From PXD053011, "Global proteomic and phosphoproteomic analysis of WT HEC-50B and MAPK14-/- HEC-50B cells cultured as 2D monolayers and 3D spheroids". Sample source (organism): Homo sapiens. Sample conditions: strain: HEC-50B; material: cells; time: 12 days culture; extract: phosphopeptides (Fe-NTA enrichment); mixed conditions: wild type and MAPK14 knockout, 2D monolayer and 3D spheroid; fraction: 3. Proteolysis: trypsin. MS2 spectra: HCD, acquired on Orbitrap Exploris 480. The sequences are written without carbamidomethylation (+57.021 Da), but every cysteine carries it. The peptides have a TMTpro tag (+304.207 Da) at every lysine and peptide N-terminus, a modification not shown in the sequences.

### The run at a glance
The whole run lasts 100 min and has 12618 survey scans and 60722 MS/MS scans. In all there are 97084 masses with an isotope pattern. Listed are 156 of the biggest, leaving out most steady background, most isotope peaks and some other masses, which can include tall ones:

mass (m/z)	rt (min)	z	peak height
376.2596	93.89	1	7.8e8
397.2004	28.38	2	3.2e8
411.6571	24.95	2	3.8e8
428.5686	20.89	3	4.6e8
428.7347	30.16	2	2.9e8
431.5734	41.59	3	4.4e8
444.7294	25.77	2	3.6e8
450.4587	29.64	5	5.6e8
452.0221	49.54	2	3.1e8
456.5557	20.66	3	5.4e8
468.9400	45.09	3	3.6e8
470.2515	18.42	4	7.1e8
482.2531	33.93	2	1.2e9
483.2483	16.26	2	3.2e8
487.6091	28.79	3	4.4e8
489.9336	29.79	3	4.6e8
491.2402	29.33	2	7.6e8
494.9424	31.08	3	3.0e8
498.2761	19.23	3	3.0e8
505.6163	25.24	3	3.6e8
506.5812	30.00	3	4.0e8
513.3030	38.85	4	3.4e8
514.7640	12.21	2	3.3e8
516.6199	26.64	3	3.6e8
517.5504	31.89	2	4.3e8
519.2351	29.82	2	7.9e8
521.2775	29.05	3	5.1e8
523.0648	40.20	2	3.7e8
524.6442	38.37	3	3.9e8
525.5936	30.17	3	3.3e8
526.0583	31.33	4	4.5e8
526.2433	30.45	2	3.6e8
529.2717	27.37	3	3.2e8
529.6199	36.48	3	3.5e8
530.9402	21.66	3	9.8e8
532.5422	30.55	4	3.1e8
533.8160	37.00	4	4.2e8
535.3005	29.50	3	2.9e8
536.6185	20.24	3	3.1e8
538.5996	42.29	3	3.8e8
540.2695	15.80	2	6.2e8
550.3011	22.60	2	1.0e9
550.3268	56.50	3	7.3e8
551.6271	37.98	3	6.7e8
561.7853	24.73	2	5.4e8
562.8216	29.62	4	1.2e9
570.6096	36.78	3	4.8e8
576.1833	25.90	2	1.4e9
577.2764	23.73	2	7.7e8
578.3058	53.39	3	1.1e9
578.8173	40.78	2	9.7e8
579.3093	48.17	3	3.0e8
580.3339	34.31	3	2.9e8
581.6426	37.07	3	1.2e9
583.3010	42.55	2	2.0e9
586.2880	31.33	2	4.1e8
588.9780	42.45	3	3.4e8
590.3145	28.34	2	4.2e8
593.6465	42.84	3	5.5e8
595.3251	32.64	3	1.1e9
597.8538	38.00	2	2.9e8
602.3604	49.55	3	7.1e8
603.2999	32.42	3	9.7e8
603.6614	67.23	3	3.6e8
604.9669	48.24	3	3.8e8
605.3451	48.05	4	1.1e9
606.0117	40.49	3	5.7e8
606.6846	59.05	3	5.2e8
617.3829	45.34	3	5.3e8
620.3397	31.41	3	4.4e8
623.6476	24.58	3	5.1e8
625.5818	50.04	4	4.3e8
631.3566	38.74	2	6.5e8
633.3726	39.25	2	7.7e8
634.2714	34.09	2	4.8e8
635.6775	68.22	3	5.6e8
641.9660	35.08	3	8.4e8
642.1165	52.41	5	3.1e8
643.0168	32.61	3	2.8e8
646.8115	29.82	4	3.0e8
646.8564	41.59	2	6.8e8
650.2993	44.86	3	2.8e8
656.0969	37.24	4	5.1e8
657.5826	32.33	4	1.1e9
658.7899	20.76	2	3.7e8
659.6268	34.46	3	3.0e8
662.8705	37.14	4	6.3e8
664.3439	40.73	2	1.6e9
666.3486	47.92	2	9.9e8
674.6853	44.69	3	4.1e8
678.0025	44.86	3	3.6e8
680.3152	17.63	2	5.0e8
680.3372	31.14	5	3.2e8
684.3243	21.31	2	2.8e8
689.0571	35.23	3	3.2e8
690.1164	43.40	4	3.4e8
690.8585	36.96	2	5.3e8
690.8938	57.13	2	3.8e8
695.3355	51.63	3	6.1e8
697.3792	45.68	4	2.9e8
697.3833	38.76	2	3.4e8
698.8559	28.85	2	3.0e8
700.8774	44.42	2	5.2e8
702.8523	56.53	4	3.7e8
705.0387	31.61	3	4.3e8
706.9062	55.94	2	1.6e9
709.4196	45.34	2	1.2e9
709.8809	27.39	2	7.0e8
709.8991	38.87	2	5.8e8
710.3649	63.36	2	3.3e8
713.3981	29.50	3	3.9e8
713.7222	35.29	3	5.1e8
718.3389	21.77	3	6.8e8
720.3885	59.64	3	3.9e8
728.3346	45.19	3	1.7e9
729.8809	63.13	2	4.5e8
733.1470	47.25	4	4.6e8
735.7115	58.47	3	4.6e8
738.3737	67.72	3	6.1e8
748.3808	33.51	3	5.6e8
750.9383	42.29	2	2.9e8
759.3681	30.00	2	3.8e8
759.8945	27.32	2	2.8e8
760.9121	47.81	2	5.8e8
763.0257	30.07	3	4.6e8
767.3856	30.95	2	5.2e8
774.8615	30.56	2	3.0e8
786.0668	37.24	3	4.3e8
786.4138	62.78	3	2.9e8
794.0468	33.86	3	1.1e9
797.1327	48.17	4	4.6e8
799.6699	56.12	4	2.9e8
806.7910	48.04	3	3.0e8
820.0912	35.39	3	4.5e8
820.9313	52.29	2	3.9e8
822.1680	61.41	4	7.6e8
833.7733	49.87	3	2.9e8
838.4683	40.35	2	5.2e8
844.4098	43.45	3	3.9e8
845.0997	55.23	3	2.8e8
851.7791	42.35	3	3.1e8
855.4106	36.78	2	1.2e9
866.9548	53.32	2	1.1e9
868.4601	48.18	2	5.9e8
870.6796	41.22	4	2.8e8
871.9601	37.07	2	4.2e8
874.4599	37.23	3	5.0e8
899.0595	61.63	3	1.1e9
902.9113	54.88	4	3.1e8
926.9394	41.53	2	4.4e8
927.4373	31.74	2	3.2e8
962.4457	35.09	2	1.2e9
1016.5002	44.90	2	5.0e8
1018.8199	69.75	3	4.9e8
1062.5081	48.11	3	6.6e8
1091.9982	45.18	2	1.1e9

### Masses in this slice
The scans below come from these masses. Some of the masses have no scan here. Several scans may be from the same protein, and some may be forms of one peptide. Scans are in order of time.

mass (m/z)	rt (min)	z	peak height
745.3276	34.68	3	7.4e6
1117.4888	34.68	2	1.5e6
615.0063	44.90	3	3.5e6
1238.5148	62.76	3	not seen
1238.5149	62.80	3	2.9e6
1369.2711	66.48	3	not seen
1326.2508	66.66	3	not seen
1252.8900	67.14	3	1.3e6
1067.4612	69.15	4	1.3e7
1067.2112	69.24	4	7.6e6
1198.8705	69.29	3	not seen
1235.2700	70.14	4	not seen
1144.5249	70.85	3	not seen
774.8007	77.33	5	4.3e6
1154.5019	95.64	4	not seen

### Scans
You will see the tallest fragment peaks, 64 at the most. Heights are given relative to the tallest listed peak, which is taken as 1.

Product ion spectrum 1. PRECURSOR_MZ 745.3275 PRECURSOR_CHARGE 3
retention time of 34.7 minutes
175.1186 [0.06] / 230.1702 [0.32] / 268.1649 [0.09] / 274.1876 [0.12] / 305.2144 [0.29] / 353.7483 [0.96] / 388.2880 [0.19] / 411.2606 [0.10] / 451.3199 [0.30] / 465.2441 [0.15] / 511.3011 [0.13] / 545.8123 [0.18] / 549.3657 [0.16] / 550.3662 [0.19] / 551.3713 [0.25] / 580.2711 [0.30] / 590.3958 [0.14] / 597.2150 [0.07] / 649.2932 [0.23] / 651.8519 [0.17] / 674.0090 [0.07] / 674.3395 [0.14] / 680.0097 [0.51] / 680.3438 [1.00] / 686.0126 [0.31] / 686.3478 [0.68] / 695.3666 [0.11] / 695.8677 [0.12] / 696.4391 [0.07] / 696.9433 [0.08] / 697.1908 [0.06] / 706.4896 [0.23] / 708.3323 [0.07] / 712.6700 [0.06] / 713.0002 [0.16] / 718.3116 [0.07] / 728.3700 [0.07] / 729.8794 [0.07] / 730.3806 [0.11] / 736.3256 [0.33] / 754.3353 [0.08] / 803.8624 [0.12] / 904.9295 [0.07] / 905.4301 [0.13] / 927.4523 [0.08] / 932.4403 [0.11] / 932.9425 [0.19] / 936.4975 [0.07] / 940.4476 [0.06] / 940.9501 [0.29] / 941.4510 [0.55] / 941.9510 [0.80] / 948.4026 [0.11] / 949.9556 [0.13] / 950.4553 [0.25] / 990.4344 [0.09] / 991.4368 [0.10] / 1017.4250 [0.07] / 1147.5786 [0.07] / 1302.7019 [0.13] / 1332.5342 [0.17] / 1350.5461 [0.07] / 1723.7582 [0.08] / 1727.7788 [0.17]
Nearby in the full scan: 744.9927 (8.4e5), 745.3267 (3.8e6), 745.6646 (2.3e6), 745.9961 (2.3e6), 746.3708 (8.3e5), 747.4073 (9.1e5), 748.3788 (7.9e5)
Peptide matches:
1. CDS[Phospho]SPDS[Phospho]AEDVRK (0.85)
2. CDSS[Phospho]PDS[Phospho]AEDVRK (0.10)
Source protein: Alpha-2-HS-glycoprotein (AHSG, P12763, Bos taurus), a common contaminant
What each peak is for the leading candidate: y1 451.3199 | y3 706.4896 | y3 2+ 353.7483 | y4 2+ 411.2606 | y6 2+ 511.3011 | b1 465.2441 | b2 580.2711 | y2-NH3 590.3958 | y7-H3PO4 2+ 545.8123 | y9-H3PO4 1302.7019 | y9-H3PO4 2+ 651.8519 | y10-H3PO4 2+ 695.3666 | b3-H3PO4 649.2932 | b4-H3PO4 736.3256 | b6-H3PO4 948.4026 | precursor-H3PO4 3+ 712.6700 | whole tag 305.2144 | y10-H3PO4 2+ M+1 695.8677 | precursor-H3PO4 3+ M+1 713.0002

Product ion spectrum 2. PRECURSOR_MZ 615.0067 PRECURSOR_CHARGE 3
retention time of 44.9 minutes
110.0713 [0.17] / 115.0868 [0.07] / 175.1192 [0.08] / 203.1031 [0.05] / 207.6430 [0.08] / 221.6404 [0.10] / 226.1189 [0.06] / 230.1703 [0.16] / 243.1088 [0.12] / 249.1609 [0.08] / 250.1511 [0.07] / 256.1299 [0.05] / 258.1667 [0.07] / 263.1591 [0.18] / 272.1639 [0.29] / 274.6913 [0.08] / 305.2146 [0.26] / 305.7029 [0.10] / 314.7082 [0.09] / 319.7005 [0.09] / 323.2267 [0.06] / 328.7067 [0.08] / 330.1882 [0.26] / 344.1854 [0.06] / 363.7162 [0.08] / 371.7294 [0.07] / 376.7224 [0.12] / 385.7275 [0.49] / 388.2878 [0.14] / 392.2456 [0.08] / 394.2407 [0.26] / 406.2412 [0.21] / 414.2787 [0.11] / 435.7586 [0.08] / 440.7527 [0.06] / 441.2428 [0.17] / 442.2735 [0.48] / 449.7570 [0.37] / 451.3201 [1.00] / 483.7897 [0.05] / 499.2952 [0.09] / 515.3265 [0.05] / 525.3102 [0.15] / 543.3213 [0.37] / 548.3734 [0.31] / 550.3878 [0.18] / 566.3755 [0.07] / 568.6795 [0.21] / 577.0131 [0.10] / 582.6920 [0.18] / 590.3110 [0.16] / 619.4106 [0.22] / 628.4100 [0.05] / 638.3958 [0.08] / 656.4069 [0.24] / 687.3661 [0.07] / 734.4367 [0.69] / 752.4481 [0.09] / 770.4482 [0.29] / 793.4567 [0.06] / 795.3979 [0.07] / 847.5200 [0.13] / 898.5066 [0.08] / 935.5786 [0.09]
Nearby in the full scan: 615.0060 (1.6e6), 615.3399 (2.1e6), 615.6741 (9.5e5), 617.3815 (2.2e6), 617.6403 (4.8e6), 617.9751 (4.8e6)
Peptide matches:
1. HTLNQIDS[Phospho]VK (0.99)
Source protein: Alpha-2-HS-glycoprotein (AHSG, P12763, Bos taurus), a common contaminant
What each peak is: y1 451.3201 | y2 550.3878 | b1 442.2735 | b1 2+ 221.6404 | b2 543.3213 | b2 2+ 272.1639 | b3 656.4069 | b3 2+ 328.7067 | b4 770.4482 | b4 2+ 385.7275 | b5 898.5066 | b5 2+ 449.7570 | y3-H3PO4 619.4106 | y4-H3PO4 734.4367 | y5-H3PO4 847.5200 | b2-H2O 525.3102 | b2-H2O 2+ 263.1591 | b3-H2O 638.3958 | b3-H2O 2+ 319.7005 | b4-H2O 2+ 376.7224 | b5-H2O 2+ 440.7527 | b5-NH3 2+ 441.2428 | a1 414.2787 | a2 515.3265 | a3 628.4100 | internal NQ 243.1088 | Imm-H 110.0713 | whole tag 305.2146

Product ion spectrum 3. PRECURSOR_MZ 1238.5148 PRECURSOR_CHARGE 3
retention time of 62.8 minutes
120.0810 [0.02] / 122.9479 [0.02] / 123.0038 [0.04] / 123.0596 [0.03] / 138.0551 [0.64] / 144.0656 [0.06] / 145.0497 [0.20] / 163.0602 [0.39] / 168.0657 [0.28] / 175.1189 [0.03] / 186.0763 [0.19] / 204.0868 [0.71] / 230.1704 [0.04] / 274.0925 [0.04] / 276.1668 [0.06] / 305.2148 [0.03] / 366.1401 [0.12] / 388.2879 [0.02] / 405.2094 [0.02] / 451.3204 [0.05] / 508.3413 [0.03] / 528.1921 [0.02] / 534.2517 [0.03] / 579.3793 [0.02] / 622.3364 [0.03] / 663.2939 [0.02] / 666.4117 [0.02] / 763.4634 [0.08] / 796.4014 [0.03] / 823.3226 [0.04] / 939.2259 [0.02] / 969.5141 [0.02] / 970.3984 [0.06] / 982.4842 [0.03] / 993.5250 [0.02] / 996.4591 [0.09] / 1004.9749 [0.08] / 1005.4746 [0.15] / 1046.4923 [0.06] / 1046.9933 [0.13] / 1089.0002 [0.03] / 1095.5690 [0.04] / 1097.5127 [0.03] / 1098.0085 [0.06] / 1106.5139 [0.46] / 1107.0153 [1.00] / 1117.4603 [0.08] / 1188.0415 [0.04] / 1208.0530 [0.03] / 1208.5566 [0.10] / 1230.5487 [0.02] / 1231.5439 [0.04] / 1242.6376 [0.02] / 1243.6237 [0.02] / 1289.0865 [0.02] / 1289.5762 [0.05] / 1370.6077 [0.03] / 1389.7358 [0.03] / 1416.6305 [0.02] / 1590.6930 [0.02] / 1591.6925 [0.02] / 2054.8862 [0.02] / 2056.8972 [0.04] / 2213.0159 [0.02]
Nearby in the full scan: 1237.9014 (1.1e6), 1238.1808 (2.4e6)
Peptide matches:
1. N[Glycan:HexNAc2Hex8]SSWIFFCEEETR picked at isotope +2 (0.90)
Source protein: Beta-1,3-glucosyltransferase (B3GLCT, Q6Y288)
What each peak is: y1 175.1189 | y2 276.1668 | y3 405.2094 | y4 534.2517 | y5 663.2939 | y6 823.3226 | y7 970.3984 | y8 1117.4603 | y9 1230.5487 | y10 1416.6305 | y12 1590.6930 | HexNAc fragment 138.0551 | HexNAc fragment 144.0656 | HexNAc-2H2O 168.0657 | HexNAc-H2O 186.0763 | HexNAc 204.0868 | HexHexNAc 366.1401 | Hex2HexNAc 528.1921 | Y0 2+ 1004.9749 | Y1 2+ 1106.5139 | Y2 2+ 1208.0530 | Y3 2+ 1289.0865 | Imm-F 120.0810 | whole tag 305.2148 | Y0 2+ M+1 1005.4746 | Y1 2+ M+1 1107.0153 | Y2 2+ M+1 1208.5566 | y9 M+1 1231.5439 | y12 M+1 1591.6925

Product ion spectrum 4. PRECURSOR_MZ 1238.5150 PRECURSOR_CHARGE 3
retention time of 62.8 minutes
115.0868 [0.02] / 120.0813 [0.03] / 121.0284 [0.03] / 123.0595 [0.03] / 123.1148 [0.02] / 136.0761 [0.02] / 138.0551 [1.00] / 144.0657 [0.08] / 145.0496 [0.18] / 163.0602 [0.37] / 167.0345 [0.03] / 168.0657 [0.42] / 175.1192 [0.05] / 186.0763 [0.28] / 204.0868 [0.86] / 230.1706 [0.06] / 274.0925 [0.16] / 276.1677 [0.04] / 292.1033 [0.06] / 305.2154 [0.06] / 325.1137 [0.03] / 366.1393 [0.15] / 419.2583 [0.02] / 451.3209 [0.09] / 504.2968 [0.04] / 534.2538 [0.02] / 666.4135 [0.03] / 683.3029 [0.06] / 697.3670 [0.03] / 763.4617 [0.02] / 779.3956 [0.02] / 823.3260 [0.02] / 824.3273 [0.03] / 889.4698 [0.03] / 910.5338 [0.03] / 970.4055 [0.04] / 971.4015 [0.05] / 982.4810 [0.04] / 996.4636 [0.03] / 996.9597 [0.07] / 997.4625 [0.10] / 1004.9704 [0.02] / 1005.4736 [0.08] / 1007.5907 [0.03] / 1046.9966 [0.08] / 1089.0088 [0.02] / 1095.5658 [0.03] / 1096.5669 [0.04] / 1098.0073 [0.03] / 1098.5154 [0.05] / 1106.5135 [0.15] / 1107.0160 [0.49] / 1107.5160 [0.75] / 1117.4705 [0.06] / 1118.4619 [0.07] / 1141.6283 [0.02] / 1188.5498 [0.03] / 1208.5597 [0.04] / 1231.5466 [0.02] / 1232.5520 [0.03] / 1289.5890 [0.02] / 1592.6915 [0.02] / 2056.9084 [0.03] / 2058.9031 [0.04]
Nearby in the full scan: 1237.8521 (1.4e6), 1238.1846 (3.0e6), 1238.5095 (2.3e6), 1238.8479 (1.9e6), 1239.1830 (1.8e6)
Peptide matches:
1. NSSWIFFCEEETR plus an N-glycan near 1703 Da; its composition is open, taking the precursor as the M+2 isotope peak (0.90)
Source protein: Beta-1,3-glucosyltransferase (B3GLCT, Q6Y288)
What each peak is: y1 175.1192 | y2 276.1677 | y4 534.2538 | y6 823.3260 | y7 970.4055 | y8 1117.4705 | b1 419.2583 | b4 779.3956 | HexNAc fragment 138.0551 | HexNAc fragment 144.0657 | HexNAc-2H2O 168.0657 | HexNAc-H2O 186.0763 | HexNAc 204.0868 | HexHexNAc 366.1393 | Y0 2+ 1004.9704 | Y1 2+ 1106.5135 | Imm-F 120.0813 | whole tag 305.2154

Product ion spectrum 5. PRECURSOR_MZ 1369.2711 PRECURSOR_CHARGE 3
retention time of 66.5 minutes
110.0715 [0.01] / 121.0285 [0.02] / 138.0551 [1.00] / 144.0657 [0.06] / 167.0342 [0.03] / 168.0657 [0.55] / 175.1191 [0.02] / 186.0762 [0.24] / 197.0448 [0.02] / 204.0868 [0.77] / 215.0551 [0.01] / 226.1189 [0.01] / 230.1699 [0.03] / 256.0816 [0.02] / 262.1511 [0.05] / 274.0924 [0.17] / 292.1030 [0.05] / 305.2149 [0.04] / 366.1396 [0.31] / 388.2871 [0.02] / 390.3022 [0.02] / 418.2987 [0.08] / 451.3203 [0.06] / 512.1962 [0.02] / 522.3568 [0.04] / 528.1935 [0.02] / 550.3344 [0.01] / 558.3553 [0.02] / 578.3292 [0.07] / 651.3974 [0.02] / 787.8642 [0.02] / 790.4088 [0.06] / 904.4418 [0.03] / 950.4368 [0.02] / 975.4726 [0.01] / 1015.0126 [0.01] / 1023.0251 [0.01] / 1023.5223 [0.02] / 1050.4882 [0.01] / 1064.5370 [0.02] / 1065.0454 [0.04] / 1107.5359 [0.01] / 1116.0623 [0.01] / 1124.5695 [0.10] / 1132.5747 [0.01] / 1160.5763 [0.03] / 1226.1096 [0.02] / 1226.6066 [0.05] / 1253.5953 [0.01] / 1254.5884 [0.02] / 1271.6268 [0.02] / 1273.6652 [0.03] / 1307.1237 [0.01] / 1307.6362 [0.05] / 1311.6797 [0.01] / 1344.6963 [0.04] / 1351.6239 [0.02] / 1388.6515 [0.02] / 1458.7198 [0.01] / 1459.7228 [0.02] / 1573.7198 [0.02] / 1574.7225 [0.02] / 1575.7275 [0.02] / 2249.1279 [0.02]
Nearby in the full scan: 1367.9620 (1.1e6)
Peptide matches:
1. LCPDCPLLAPLN[Glycan:HexNAc4Hex5Fuc1NeuAc1]DSR picked at isotope +1 (0.90)
Source protein: Alpha-2-HS-glycoprotein (AHSG, P12763, Bos taurus), a common contaminant
What each peak is: y1 175.1191 | y2 262.1511 | b1 418.2987 | b2 578.3292 | b4 790.4088 | b5 950.4368 | b7 1160.5763 | b8 1273.6652 | b9 1344.6963 | a1 390.3022 | a2 550.3344 | a7 1132.5747 | HexNAc fragment 138.0551 | HexNAc fragment 144.0657 | HexNAc-2H2O 168.0657 | HexNAc-H2O 186.0762 | HexNAc 204.0868 | NeuAc-H2O 274.0924 | NeuAc 292.1030 | HexHexNAc 366.1396 | HexHexNAcFuc 512.1962 | Hex2HexNAc 528.1935 | Y0 2+ 1023.0251 | Y1 2+ 1124.5695 | Y2 2+ 1226.1096 | Y3 2+ 1307.1237 | whole tag 305.2149 | Y0 2+ M+1 1023.5223 | Y2 2+ M+1 1226.6066 | Y3 2+ M+1 1307.6362

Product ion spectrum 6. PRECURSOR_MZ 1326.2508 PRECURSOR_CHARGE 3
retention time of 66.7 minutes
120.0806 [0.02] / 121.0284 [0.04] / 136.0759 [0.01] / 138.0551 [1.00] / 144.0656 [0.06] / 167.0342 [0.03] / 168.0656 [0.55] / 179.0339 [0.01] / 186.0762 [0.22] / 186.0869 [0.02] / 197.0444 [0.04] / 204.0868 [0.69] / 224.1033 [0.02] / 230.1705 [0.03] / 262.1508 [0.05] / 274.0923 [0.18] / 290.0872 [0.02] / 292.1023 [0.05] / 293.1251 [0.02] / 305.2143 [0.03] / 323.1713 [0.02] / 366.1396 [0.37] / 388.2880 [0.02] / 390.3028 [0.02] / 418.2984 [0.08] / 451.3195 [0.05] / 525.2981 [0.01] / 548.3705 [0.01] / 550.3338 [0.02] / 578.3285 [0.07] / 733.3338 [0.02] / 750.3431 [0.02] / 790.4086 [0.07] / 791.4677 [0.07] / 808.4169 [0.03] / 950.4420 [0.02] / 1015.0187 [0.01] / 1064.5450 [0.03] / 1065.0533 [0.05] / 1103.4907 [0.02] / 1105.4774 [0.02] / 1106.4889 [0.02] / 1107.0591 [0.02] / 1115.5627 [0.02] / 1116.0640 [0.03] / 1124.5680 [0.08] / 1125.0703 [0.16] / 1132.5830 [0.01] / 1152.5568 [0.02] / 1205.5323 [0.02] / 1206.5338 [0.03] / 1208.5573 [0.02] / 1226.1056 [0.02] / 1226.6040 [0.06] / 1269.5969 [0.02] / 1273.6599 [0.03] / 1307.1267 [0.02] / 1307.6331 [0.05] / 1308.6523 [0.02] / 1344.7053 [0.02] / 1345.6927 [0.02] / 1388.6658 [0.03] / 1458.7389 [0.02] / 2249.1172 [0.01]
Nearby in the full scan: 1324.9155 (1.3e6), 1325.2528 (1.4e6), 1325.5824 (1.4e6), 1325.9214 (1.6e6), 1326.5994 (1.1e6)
Peptide matches:
1. LCPDCPLLAPLNDSR plus an N-glycan near 1931 Da; its composition is open, taking the precursor as the M+1 isotope peak (0.90)
Source protein: Alpha-2-HS-glycoprotein (AHSG, P12763, Bos taurus), a common contaminant
What each peak is: y2 262.1508 | b1 418.2984 | b2 578.3285 | b4 790.4086 | b5 950.4420 | b8 1273.6599 | b9 1344.7053 | a1 390.3028 | a2 550.3338 | HexNAc fragment 138.0551 | HexNAc fragment 144.0656 | HexNAc-2H2O 168.0656 | HexNAc-H2O 186.0762 | HexNAc 204.0868 | HexHexNAc 366.1396 | Y1 2+ 1124.5680 | Y2 2+ 1226.1056 | Y3 2+ 1307.1267 | whole tag 305.2143 | Y1 2+ M+1 1125.0703 | Y2 2+ M+1 1226.6040 | Y3 2+ M+1 1307.6331

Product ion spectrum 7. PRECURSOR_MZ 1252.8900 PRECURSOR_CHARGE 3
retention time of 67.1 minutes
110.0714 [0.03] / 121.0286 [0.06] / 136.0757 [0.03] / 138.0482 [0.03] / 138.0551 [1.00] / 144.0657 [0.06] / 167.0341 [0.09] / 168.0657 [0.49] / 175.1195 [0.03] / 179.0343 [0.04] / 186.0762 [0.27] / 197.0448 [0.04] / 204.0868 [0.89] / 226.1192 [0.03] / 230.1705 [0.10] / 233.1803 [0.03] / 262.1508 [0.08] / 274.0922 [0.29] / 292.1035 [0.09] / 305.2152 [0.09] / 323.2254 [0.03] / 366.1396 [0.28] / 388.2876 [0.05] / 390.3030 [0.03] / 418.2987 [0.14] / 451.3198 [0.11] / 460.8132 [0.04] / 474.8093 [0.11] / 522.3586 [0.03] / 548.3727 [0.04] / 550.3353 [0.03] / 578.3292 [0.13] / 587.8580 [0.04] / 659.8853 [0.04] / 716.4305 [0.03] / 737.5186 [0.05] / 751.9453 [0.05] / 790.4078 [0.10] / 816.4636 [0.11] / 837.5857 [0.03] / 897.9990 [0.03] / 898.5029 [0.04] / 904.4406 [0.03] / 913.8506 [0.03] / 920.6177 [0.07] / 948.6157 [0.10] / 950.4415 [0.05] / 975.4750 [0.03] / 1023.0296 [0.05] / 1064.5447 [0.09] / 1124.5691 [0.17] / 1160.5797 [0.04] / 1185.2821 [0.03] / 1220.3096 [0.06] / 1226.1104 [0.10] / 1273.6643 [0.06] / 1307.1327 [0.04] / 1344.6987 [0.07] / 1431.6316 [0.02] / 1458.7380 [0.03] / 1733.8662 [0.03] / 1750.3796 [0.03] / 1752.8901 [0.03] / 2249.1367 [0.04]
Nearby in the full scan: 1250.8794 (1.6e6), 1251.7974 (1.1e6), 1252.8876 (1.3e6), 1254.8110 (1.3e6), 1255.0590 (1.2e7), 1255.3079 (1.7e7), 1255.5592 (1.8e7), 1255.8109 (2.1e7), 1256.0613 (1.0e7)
Peptide matches:
1. LCPDCPLLAPLN[Glycan:HexNAc3Hex5NeuAc1]DSR picked at isotope +1 (0.90)
Source protein: Alpha-2-HS-glycoprotein (AHSG, P12763, Bos taurus), a common contaminant
What each peak is: y1 175.1195 | y2 262.1508 | b1 418.2987 | b2 578.3292 | b4 790.4078 | b5 950.4415 | b7 1160.5797 | b8 1273.6643 | b9 1344.6987 | a1 390.3030 | a2 550.3353 | HexNAc fragment 138.0551 | HexNAc fragment 144.0657 | HexNAc-2H2O 168.0657 | HexNAc-H2O 186.0762 | HexNAc 204.0868 | NeuAc-H2O 274.0922 | NeuAc 292.1035 | HexHexNAc 366.1396 | Y0 2+ 1023.0296 | Y1 2+ 1124.5691 | Y2 2+ 1226.1104 | Y3 2+ 1307.1327 | whole tag 305.2152

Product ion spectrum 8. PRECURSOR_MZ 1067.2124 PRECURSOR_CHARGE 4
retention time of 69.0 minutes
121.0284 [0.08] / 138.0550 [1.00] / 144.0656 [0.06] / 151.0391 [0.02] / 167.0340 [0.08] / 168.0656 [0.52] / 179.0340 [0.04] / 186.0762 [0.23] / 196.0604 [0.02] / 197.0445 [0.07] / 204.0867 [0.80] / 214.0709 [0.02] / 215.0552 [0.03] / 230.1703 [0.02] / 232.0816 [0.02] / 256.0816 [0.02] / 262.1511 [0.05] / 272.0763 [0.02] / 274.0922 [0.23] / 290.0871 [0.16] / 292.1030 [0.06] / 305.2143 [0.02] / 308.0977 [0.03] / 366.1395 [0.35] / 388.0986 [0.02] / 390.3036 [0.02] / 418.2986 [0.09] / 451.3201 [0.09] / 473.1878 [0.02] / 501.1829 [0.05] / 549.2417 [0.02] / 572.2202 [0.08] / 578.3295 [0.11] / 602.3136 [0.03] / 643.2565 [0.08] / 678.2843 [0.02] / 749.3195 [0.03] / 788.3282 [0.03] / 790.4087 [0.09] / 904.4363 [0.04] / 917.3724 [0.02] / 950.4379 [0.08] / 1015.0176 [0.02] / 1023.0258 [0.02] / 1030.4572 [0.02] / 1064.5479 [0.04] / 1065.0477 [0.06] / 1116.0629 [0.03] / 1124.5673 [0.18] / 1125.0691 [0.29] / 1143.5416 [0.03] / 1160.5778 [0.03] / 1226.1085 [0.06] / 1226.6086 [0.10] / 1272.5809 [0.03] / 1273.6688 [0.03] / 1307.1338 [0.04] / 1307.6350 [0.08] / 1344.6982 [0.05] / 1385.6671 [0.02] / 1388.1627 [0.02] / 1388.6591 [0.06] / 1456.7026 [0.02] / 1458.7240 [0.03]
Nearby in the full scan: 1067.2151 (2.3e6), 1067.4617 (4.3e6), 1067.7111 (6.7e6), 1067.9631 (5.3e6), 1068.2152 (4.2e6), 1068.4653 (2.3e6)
Peptide matches:
1. LCPDCPLLAPLN[Glycan:HexNAc4Hex5NeuAc1NeuGc1]DSR (0.90)
Source protein: Alpha-2-HS-glycoprotein (AHSG, P12763, Bos taurus), a common contaminant
What each peak is: y2 262.1511 | b1 418.2986 | b2 578.3295 | b4 790.4087 | b5 950.4379 | b7 1160.5778 | b8 1273.6688 | b9 1344.6982 | a1 390.3036 | HexNAc fragment 138.0550 | HexNAc fragment 144.0656 | HexNAc-2H2O 168.0656 | HexNAc-H2O 186.0762 | HexNAc 204.0867 | NeuAc-H2O 274.0922 | NeuGc-H2O 290.0871 | NeuAc 292.1030 | NeuGc 308.0977 | HexHexNAc 366.1395 | Y0 2+ 1023.0258 | Y1 2+ 1124.5673 | Y2 2+ 1226.1085 | Y3 2+ 1307.1338 | Y4 2+ 1388.1627 | whole tag 305.2143 | Y1 2+ M+1 1125.0691 | Y2 2+ M+1 1226.6086 | Y3 2+ M+1 1307.6350 | Y4 2+ M+1 1388.6591

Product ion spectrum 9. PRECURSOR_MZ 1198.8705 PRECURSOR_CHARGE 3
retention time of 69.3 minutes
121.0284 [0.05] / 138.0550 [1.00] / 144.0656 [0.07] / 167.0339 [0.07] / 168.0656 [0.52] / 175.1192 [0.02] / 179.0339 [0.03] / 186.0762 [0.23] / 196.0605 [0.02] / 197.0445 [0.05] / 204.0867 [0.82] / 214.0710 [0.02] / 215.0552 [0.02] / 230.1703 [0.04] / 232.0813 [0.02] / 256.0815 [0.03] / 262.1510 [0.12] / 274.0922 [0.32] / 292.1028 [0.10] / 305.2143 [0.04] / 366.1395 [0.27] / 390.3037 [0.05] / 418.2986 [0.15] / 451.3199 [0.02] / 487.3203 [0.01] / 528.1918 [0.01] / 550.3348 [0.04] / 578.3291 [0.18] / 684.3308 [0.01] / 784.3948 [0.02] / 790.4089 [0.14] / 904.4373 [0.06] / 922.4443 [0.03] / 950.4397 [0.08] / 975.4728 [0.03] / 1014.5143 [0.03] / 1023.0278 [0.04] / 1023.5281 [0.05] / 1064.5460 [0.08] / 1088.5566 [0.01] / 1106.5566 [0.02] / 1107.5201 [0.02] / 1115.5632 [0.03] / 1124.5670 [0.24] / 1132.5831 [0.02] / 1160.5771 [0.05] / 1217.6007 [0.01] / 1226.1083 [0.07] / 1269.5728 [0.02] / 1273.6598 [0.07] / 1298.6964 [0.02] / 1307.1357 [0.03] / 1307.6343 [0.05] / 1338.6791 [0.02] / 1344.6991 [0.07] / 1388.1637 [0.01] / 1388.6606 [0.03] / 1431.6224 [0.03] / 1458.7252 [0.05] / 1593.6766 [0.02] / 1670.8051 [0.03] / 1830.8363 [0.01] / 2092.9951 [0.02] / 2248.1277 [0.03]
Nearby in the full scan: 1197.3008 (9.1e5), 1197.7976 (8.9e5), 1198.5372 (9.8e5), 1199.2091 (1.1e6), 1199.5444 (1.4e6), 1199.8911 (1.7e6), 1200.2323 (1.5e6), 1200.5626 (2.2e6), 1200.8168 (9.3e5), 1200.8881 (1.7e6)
Peptide matches:
1. LCPDCPLLAPLN[Glycan:HexNAc3Hex4NeuAc1]DSR picked at isotope +1 (0.90)
Source protein: Alpha-2-HS-glycoprotein (AHSG, P12763, Bos taurus), a common contaminant
What each peak is: y1 175.1192 | y2 262.1510 | b1 418.2986 | b2 578.3291 | b4 790.4089 | b5 950.4397 | b7 1160.5771 | b8 1273.6598 | b9 1344.6991 | y6-NH3 684.3308 | a1 390.3037 | a2 550.3348 | a5 922.4443 | a7 1132.5831 | HexNAc fragment 138.0550 | HexNAc fragment 144.0656 | HexNAc-2H2O 168.0656 | HexNAc-H2O 186.0762 | HexNAc 204.0867 | NeuAc-H2O 274.0922 | NeuAc 292.1028 | HexHexNAc 366.1395 | Hex2HexNAc 528.1918 | Y0 2+ 1023.0278 | Y1 2+ 1124.5670 | Y2 2+ 1226.1083 | Y3 2+ 1307.1357 | Y4 2+ 1388.1637 | Y1 2248.1277 | whole tag 305.2143 | Y0 2+ M+1 1023.5281 | Y3 2+ M+1 1307.6343 | Y4 2+ M+1 1388.6606

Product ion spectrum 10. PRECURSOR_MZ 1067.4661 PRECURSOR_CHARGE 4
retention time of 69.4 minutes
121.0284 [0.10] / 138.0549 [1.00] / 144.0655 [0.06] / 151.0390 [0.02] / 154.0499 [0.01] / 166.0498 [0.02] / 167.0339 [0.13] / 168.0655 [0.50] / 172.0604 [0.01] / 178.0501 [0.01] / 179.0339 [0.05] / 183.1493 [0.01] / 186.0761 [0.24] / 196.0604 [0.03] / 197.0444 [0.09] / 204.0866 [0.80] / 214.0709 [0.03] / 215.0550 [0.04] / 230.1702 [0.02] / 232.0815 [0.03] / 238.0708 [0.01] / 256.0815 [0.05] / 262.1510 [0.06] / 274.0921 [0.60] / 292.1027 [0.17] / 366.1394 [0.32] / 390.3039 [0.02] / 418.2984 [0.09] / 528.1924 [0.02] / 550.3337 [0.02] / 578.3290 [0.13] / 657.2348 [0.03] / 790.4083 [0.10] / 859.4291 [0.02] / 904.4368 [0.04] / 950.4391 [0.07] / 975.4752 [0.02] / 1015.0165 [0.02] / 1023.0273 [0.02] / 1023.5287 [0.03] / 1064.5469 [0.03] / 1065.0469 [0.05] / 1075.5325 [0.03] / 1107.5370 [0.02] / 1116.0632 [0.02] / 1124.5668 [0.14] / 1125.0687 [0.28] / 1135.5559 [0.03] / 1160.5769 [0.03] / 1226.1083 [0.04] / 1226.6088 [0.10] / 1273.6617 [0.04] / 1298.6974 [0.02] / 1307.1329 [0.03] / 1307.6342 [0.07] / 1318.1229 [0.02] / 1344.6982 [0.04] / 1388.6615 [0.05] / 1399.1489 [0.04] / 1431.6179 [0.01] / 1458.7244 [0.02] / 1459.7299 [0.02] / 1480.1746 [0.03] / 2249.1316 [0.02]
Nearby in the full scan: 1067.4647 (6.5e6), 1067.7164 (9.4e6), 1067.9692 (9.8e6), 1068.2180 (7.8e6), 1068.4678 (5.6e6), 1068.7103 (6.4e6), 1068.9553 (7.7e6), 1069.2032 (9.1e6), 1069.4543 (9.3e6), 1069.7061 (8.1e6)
Peptide matches:
1. LCPDCPLLAPLNDSR carrying about 2222 Da of N-glycan of unsettled composition (0.90)
Source protein: Alpha-2-HS-glycoprotein (AHSG, P12763, Bos taurus), a common contaminant
What each peak is: y2 262.1510 | b1 418.2984 | b2 578.3290 | b4 790.4083 | b5 950.4391 | b7 1160.5769 | b8 1273.6617 | b9 1344.6982 | a1 390.3039 | a2 550.3337 | HexNAc fragment 138.0549 | HexNAc fragment 144.0655 | HexNAc-2H2O 168.0655 | HexNAc-H2O 186.0761 | HexNAc 204.0866 | NeuAc-H2O 274.0921 | NeuAc 292.1027 | HexHexNAc 366.1394 | Hex2HexNAc 528.1924 | HexHexNAcNeuAc 657.2348 | Y0 2+ 1023.0273 | Y1 2+ 1124.5668 | Y2 2+ 1226.1083 | Y3 2+ 1307.1329 | Y0 2+ M+1 1023.5287 | Y1 2+ M+1 1125.0687 | Y2 2+ M+1 1226.6088 | Y3 2+ M+1 1307.6342

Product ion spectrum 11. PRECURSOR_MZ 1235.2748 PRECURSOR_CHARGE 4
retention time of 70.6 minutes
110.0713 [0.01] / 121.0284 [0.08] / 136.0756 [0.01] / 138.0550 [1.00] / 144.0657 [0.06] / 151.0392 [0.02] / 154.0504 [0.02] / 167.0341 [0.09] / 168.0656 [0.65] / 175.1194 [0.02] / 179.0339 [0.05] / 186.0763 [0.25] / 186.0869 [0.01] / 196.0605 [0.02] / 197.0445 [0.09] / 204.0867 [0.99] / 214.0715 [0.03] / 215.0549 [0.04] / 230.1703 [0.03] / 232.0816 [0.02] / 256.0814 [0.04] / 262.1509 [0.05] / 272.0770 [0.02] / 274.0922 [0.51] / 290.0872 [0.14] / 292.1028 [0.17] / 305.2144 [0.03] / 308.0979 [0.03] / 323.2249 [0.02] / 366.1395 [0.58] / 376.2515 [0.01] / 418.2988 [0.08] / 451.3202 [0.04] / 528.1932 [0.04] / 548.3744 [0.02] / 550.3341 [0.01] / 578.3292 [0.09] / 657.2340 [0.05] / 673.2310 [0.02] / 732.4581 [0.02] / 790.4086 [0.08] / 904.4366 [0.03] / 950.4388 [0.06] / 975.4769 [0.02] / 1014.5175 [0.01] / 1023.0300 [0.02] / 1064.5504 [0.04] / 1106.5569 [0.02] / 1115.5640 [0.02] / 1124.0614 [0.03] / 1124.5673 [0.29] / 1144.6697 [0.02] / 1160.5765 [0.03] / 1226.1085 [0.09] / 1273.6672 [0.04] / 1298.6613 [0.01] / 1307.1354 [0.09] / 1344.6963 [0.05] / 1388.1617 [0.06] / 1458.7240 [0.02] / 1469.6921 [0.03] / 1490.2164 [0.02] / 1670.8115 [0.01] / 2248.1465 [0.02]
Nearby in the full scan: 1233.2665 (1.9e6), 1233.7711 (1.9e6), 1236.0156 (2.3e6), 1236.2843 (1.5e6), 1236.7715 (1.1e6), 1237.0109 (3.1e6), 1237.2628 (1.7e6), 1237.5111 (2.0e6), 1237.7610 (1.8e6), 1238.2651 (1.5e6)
Peptide matches:
1. LCPDCPLLAPLNDSR, glycosylated (about 2893 Da of glycan, composition uncertain) (0.90)
Source protein: Alpha-2-HS-glycoprotein (AHSG, P12763, Bos taurus), a common contaminant
What each peak is: y1 175.1194 | y2 262.1509 | b1 418.2988 | b2 578.3292 | b4 790.4086 | b5 950.4388 | b7 1160.5765 | b8 1273.6672 | b9 1344.6963 | a2 550.3341 | HexNAc fragment 138.0550 | HexNAc fragment 144.0657 | HexNAc-2H2O 168.0656 | HexNAc-H2O 186.0763 | HexNAc 204.0867 | NeuGc-H2O 290.0872 | NeuGc 308.0979 | HexHexNAc 366.1395 | Hex2HexNAc 528.1932 | Y0 2+ 1023.0300 | Y1 2+ 1124.5673 | Y2 2+ 1226.1085 | Y3 2+ 1307.1354 | Y4 2+ 1388.1617 | Y1 2248.1465 | whole tag 305.2144

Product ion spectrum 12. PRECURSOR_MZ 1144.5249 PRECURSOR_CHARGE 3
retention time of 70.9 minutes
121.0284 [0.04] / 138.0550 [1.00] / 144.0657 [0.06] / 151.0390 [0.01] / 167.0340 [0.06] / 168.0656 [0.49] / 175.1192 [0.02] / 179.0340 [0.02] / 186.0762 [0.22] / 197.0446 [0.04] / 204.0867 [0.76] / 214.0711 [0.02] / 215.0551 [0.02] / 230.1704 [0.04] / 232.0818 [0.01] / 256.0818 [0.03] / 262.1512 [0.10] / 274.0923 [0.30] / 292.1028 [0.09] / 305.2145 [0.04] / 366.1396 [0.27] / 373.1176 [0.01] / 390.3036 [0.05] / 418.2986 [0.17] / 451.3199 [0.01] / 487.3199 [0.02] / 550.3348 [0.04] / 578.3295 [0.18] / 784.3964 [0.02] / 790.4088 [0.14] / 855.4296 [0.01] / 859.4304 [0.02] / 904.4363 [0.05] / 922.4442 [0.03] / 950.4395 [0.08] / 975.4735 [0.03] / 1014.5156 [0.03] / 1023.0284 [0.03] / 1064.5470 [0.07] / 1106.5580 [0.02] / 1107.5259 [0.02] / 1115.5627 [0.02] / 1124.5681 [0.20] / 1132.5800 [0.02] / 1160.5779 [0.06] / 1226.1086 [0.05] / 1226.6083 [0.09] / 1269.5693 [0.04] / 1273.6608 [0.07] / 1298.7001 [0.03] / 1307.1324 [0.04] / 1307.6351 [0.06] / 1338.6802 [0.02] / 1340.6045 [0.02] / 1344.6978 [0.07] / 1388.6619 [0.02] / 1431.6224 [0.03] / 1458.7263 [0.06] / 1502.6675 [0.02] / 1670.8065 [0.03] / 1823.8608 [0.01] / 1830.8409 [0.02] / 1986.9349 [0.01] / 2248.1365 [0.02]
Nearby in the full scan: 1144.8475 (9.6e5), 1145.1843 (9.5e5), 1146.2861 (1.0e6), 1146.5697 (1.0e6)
Peptide matches:
1. LCPDCPLLAPLN[Glycan:HexNAc3Hex3NeuAc1]DSR (0.90)
Source protein: Alpha-2-HS-glycoprotein (AHSG, P12763, Bos taurus), a common contaminant
What each peak is: y1 175.1192 | y2 262.1512 | b1 418.2986 | b2 578.3295 | b4 790.4088 | b5 950.4395 | b7 1160.5779 | b8 1273.6608 | b9 1344.6978 | a1 390.3036 | a2 550.3348 | a5 922.4442 | a7 1132.5800 | HexNAc fragment 138.0550 | HexNAc fragment 144.0657 | HexNAc-2H2O 168.0656 | HexNAc-H2O 186.0762 | HexNAc 204.0867 | NeuAc-H2O 274.0923 | NeuAc 292.1028 | HexHexNAc 366.1396 | Y0 2+ 1023.0284 | Y1 2+ 1124.5681 | Y2 2+ 1226.1086 | Y3 2+ 1307.1324 | Y1 2248.1365 | internal CPD 373.1176 | whole tag 305.2145 | Y2 2+ M+1 1226.6083 | Y3 2+ M+1 1307.6351

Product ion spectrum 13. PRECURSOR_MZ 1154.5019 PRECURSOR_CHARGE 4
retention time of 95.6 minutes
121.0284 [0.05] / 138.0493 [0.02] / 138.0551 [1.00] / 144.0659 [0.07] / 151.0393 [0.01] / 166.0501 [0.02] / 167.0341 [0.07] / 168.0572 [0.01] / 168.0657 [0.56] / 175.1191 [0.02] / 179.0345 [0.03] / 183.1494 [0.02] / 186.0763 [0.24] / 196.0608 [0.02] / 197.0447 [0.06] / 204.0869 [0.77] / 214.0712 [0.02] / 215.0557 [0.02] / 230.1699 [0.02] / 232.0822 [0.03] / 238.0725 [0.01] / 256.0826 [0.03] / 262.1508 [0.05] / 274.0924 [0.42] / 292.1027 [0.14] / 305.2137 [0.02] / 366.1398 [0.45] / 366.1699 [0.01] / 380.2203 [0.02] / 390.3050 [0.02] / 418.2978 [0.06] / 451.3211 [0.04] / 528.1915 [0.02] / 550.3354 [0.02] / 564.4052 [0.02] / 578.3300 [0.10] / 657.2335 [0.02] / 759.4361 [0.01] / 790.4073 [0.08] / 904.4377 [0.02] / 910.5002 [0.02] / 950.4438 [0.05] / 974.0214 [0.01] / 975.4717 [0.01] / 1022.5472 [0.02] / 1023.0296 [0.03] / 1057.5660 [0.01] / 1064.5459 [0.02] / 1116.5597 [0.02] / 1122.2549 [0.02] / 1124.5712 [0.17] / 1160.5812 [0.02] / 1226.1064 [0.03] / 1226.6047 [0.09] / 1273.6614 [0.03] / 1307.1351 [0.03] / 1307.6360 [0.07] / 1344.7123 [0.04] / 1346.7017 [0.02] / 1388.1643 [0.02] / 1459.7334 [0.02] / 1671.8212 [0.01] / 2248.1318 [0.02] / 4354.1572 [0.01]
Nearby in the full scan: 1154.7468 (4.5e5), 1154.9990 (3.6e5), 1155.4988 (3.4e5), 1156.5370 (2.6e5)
Peptide matches:
1. LCPDCPLLAPLNDSR carrying about 2570 Da of N-glycan of unsettled composition (0.90)
Source protein: Alpha-2-HS-glycoprotein (AHSG, P12763, Bos taurus), a common contaminant
What each peak is: y1 175.1191 | y2 262.1508 | b1 418.2978 | b2 578.3300 | b4 790.4073 | b5 950.4438 | b7 1160.5812 | b8 1273.6614 | b9 1344.7123 | a1 390.3050 | a2 550.3354 | HexNAc fragment 138.0551 | HexNAc fragment 144.0659 | HexNAc-2H2O 168.0657 | HexNAc-H2O 186.0763 | HexNAc 204.0869 | NeuAc-H2O 274.0924 | NeuAc 292.1027 | HexHexNAc 366.1398 | Hex2HexNAc 528.1915 | HexHexNAcNeuAc 657.2335 | Y0 2+ 1023.0296 | Y1 2+ 1124.5712 | Y2 2+ 1226.1064 | Y3 2+ 1307.1351 | Y4 2+ 1388.1643 | Y1 2248.1318 | whole tag 305.2137 | Y3 2+ M+1 1307.6360

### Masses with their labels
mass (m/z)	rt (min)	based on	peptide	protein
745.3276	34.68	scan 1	CDS[Phospho]SPDS[Phospho]AEDVRK (site uncertain)	AHSG of Bos taurus, a contaminant
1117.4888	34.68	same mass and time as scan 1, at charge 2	CDS[Phospho]SPDS[Phospho]AEDVRK (site uncertain)	AHSG of Bos taurus, a contaminant
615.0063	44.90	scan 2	HTLNQIDS[Phospho]VK	AHSG of Bos taurus, a contaminant
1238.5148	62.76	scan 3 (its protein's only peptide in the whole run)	N[Glycan:HexNAc2Hex8]SSWIFFCEEETR picked at isotope +2	B3GLCT (rests on one peptide)
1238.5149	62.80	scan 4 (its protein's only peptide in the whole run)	NSSWIFFCEEETR, glycosylated (about 1703 Da of glycan, composition uncertain), taking the precursor as the M+2 isotope peak	B3GLCT (rests on one peptide)
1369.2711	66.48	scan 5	LCPDCPLLAPLN[Glycan:HexNAc4Hex5Fuc1NeuAc1]DSR picked at isotope +1	AHSG of Bos taurus, a contaminant
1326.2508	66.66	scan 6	LCPDCPLLAPLNDSR plus an N-glycan near 1931 Da; its composition is open, taking the precursor as the M+1 isotope peak	AHSG of Bos taurus, a contaminant
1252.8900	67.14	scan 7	LCPDCPLLAPLN[Glycan:HexNAc3Hex5NeuAc1]DSR picked at isotope +1	AHSG of Bos taurus, a contaminant
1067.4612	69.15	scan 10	LCPDCPLLAPLNDSR plus an N-glycan near 2222 Da; its composition is open	AHSG of Bos taurus, a contaminant
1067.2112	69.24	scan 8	LCPDCPLLAPLN[Glycan:HexNAc4Hex5NeuAc1NeuGc1]DSR	AHSG of Bos taurus, a contaminant
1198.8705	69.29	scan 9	LCPDCPLLAPLN[Glycan:HexNAc3Hex4NeuAc1]DSR picked at isotope +1	AHSG of Bos taurus, a contaminant
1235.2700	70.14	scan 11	LCPDCPLLAPLNDSR plus an N-glycan near 2893 Da; its composition is open	AHSG of Bos taurus, a contaminant
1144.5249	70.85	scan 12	LCPDCPLLAPLN[Glycan:HexNAc3Hex3NeuAc1]DSR	AHSG of Bos taurus, a contaminant
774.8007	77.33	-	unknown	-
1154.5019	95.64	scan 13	LCPDCPLLAPLNDSR, glycosylated (about 2570 Da of glycan, composition uncertain)	AHSG of Bos taurus, a contaminant

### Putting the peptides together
- Scans 1, 2, 5, 6, 7, 8, 9, 10, 11, 12 and 13: 3 peptides of Alpha-2-HS-glycoprotein (AHSG, P12763, Bos taurus), a common contaminant. These scans cover residues 58-67 and 132-159 of its 359 residues.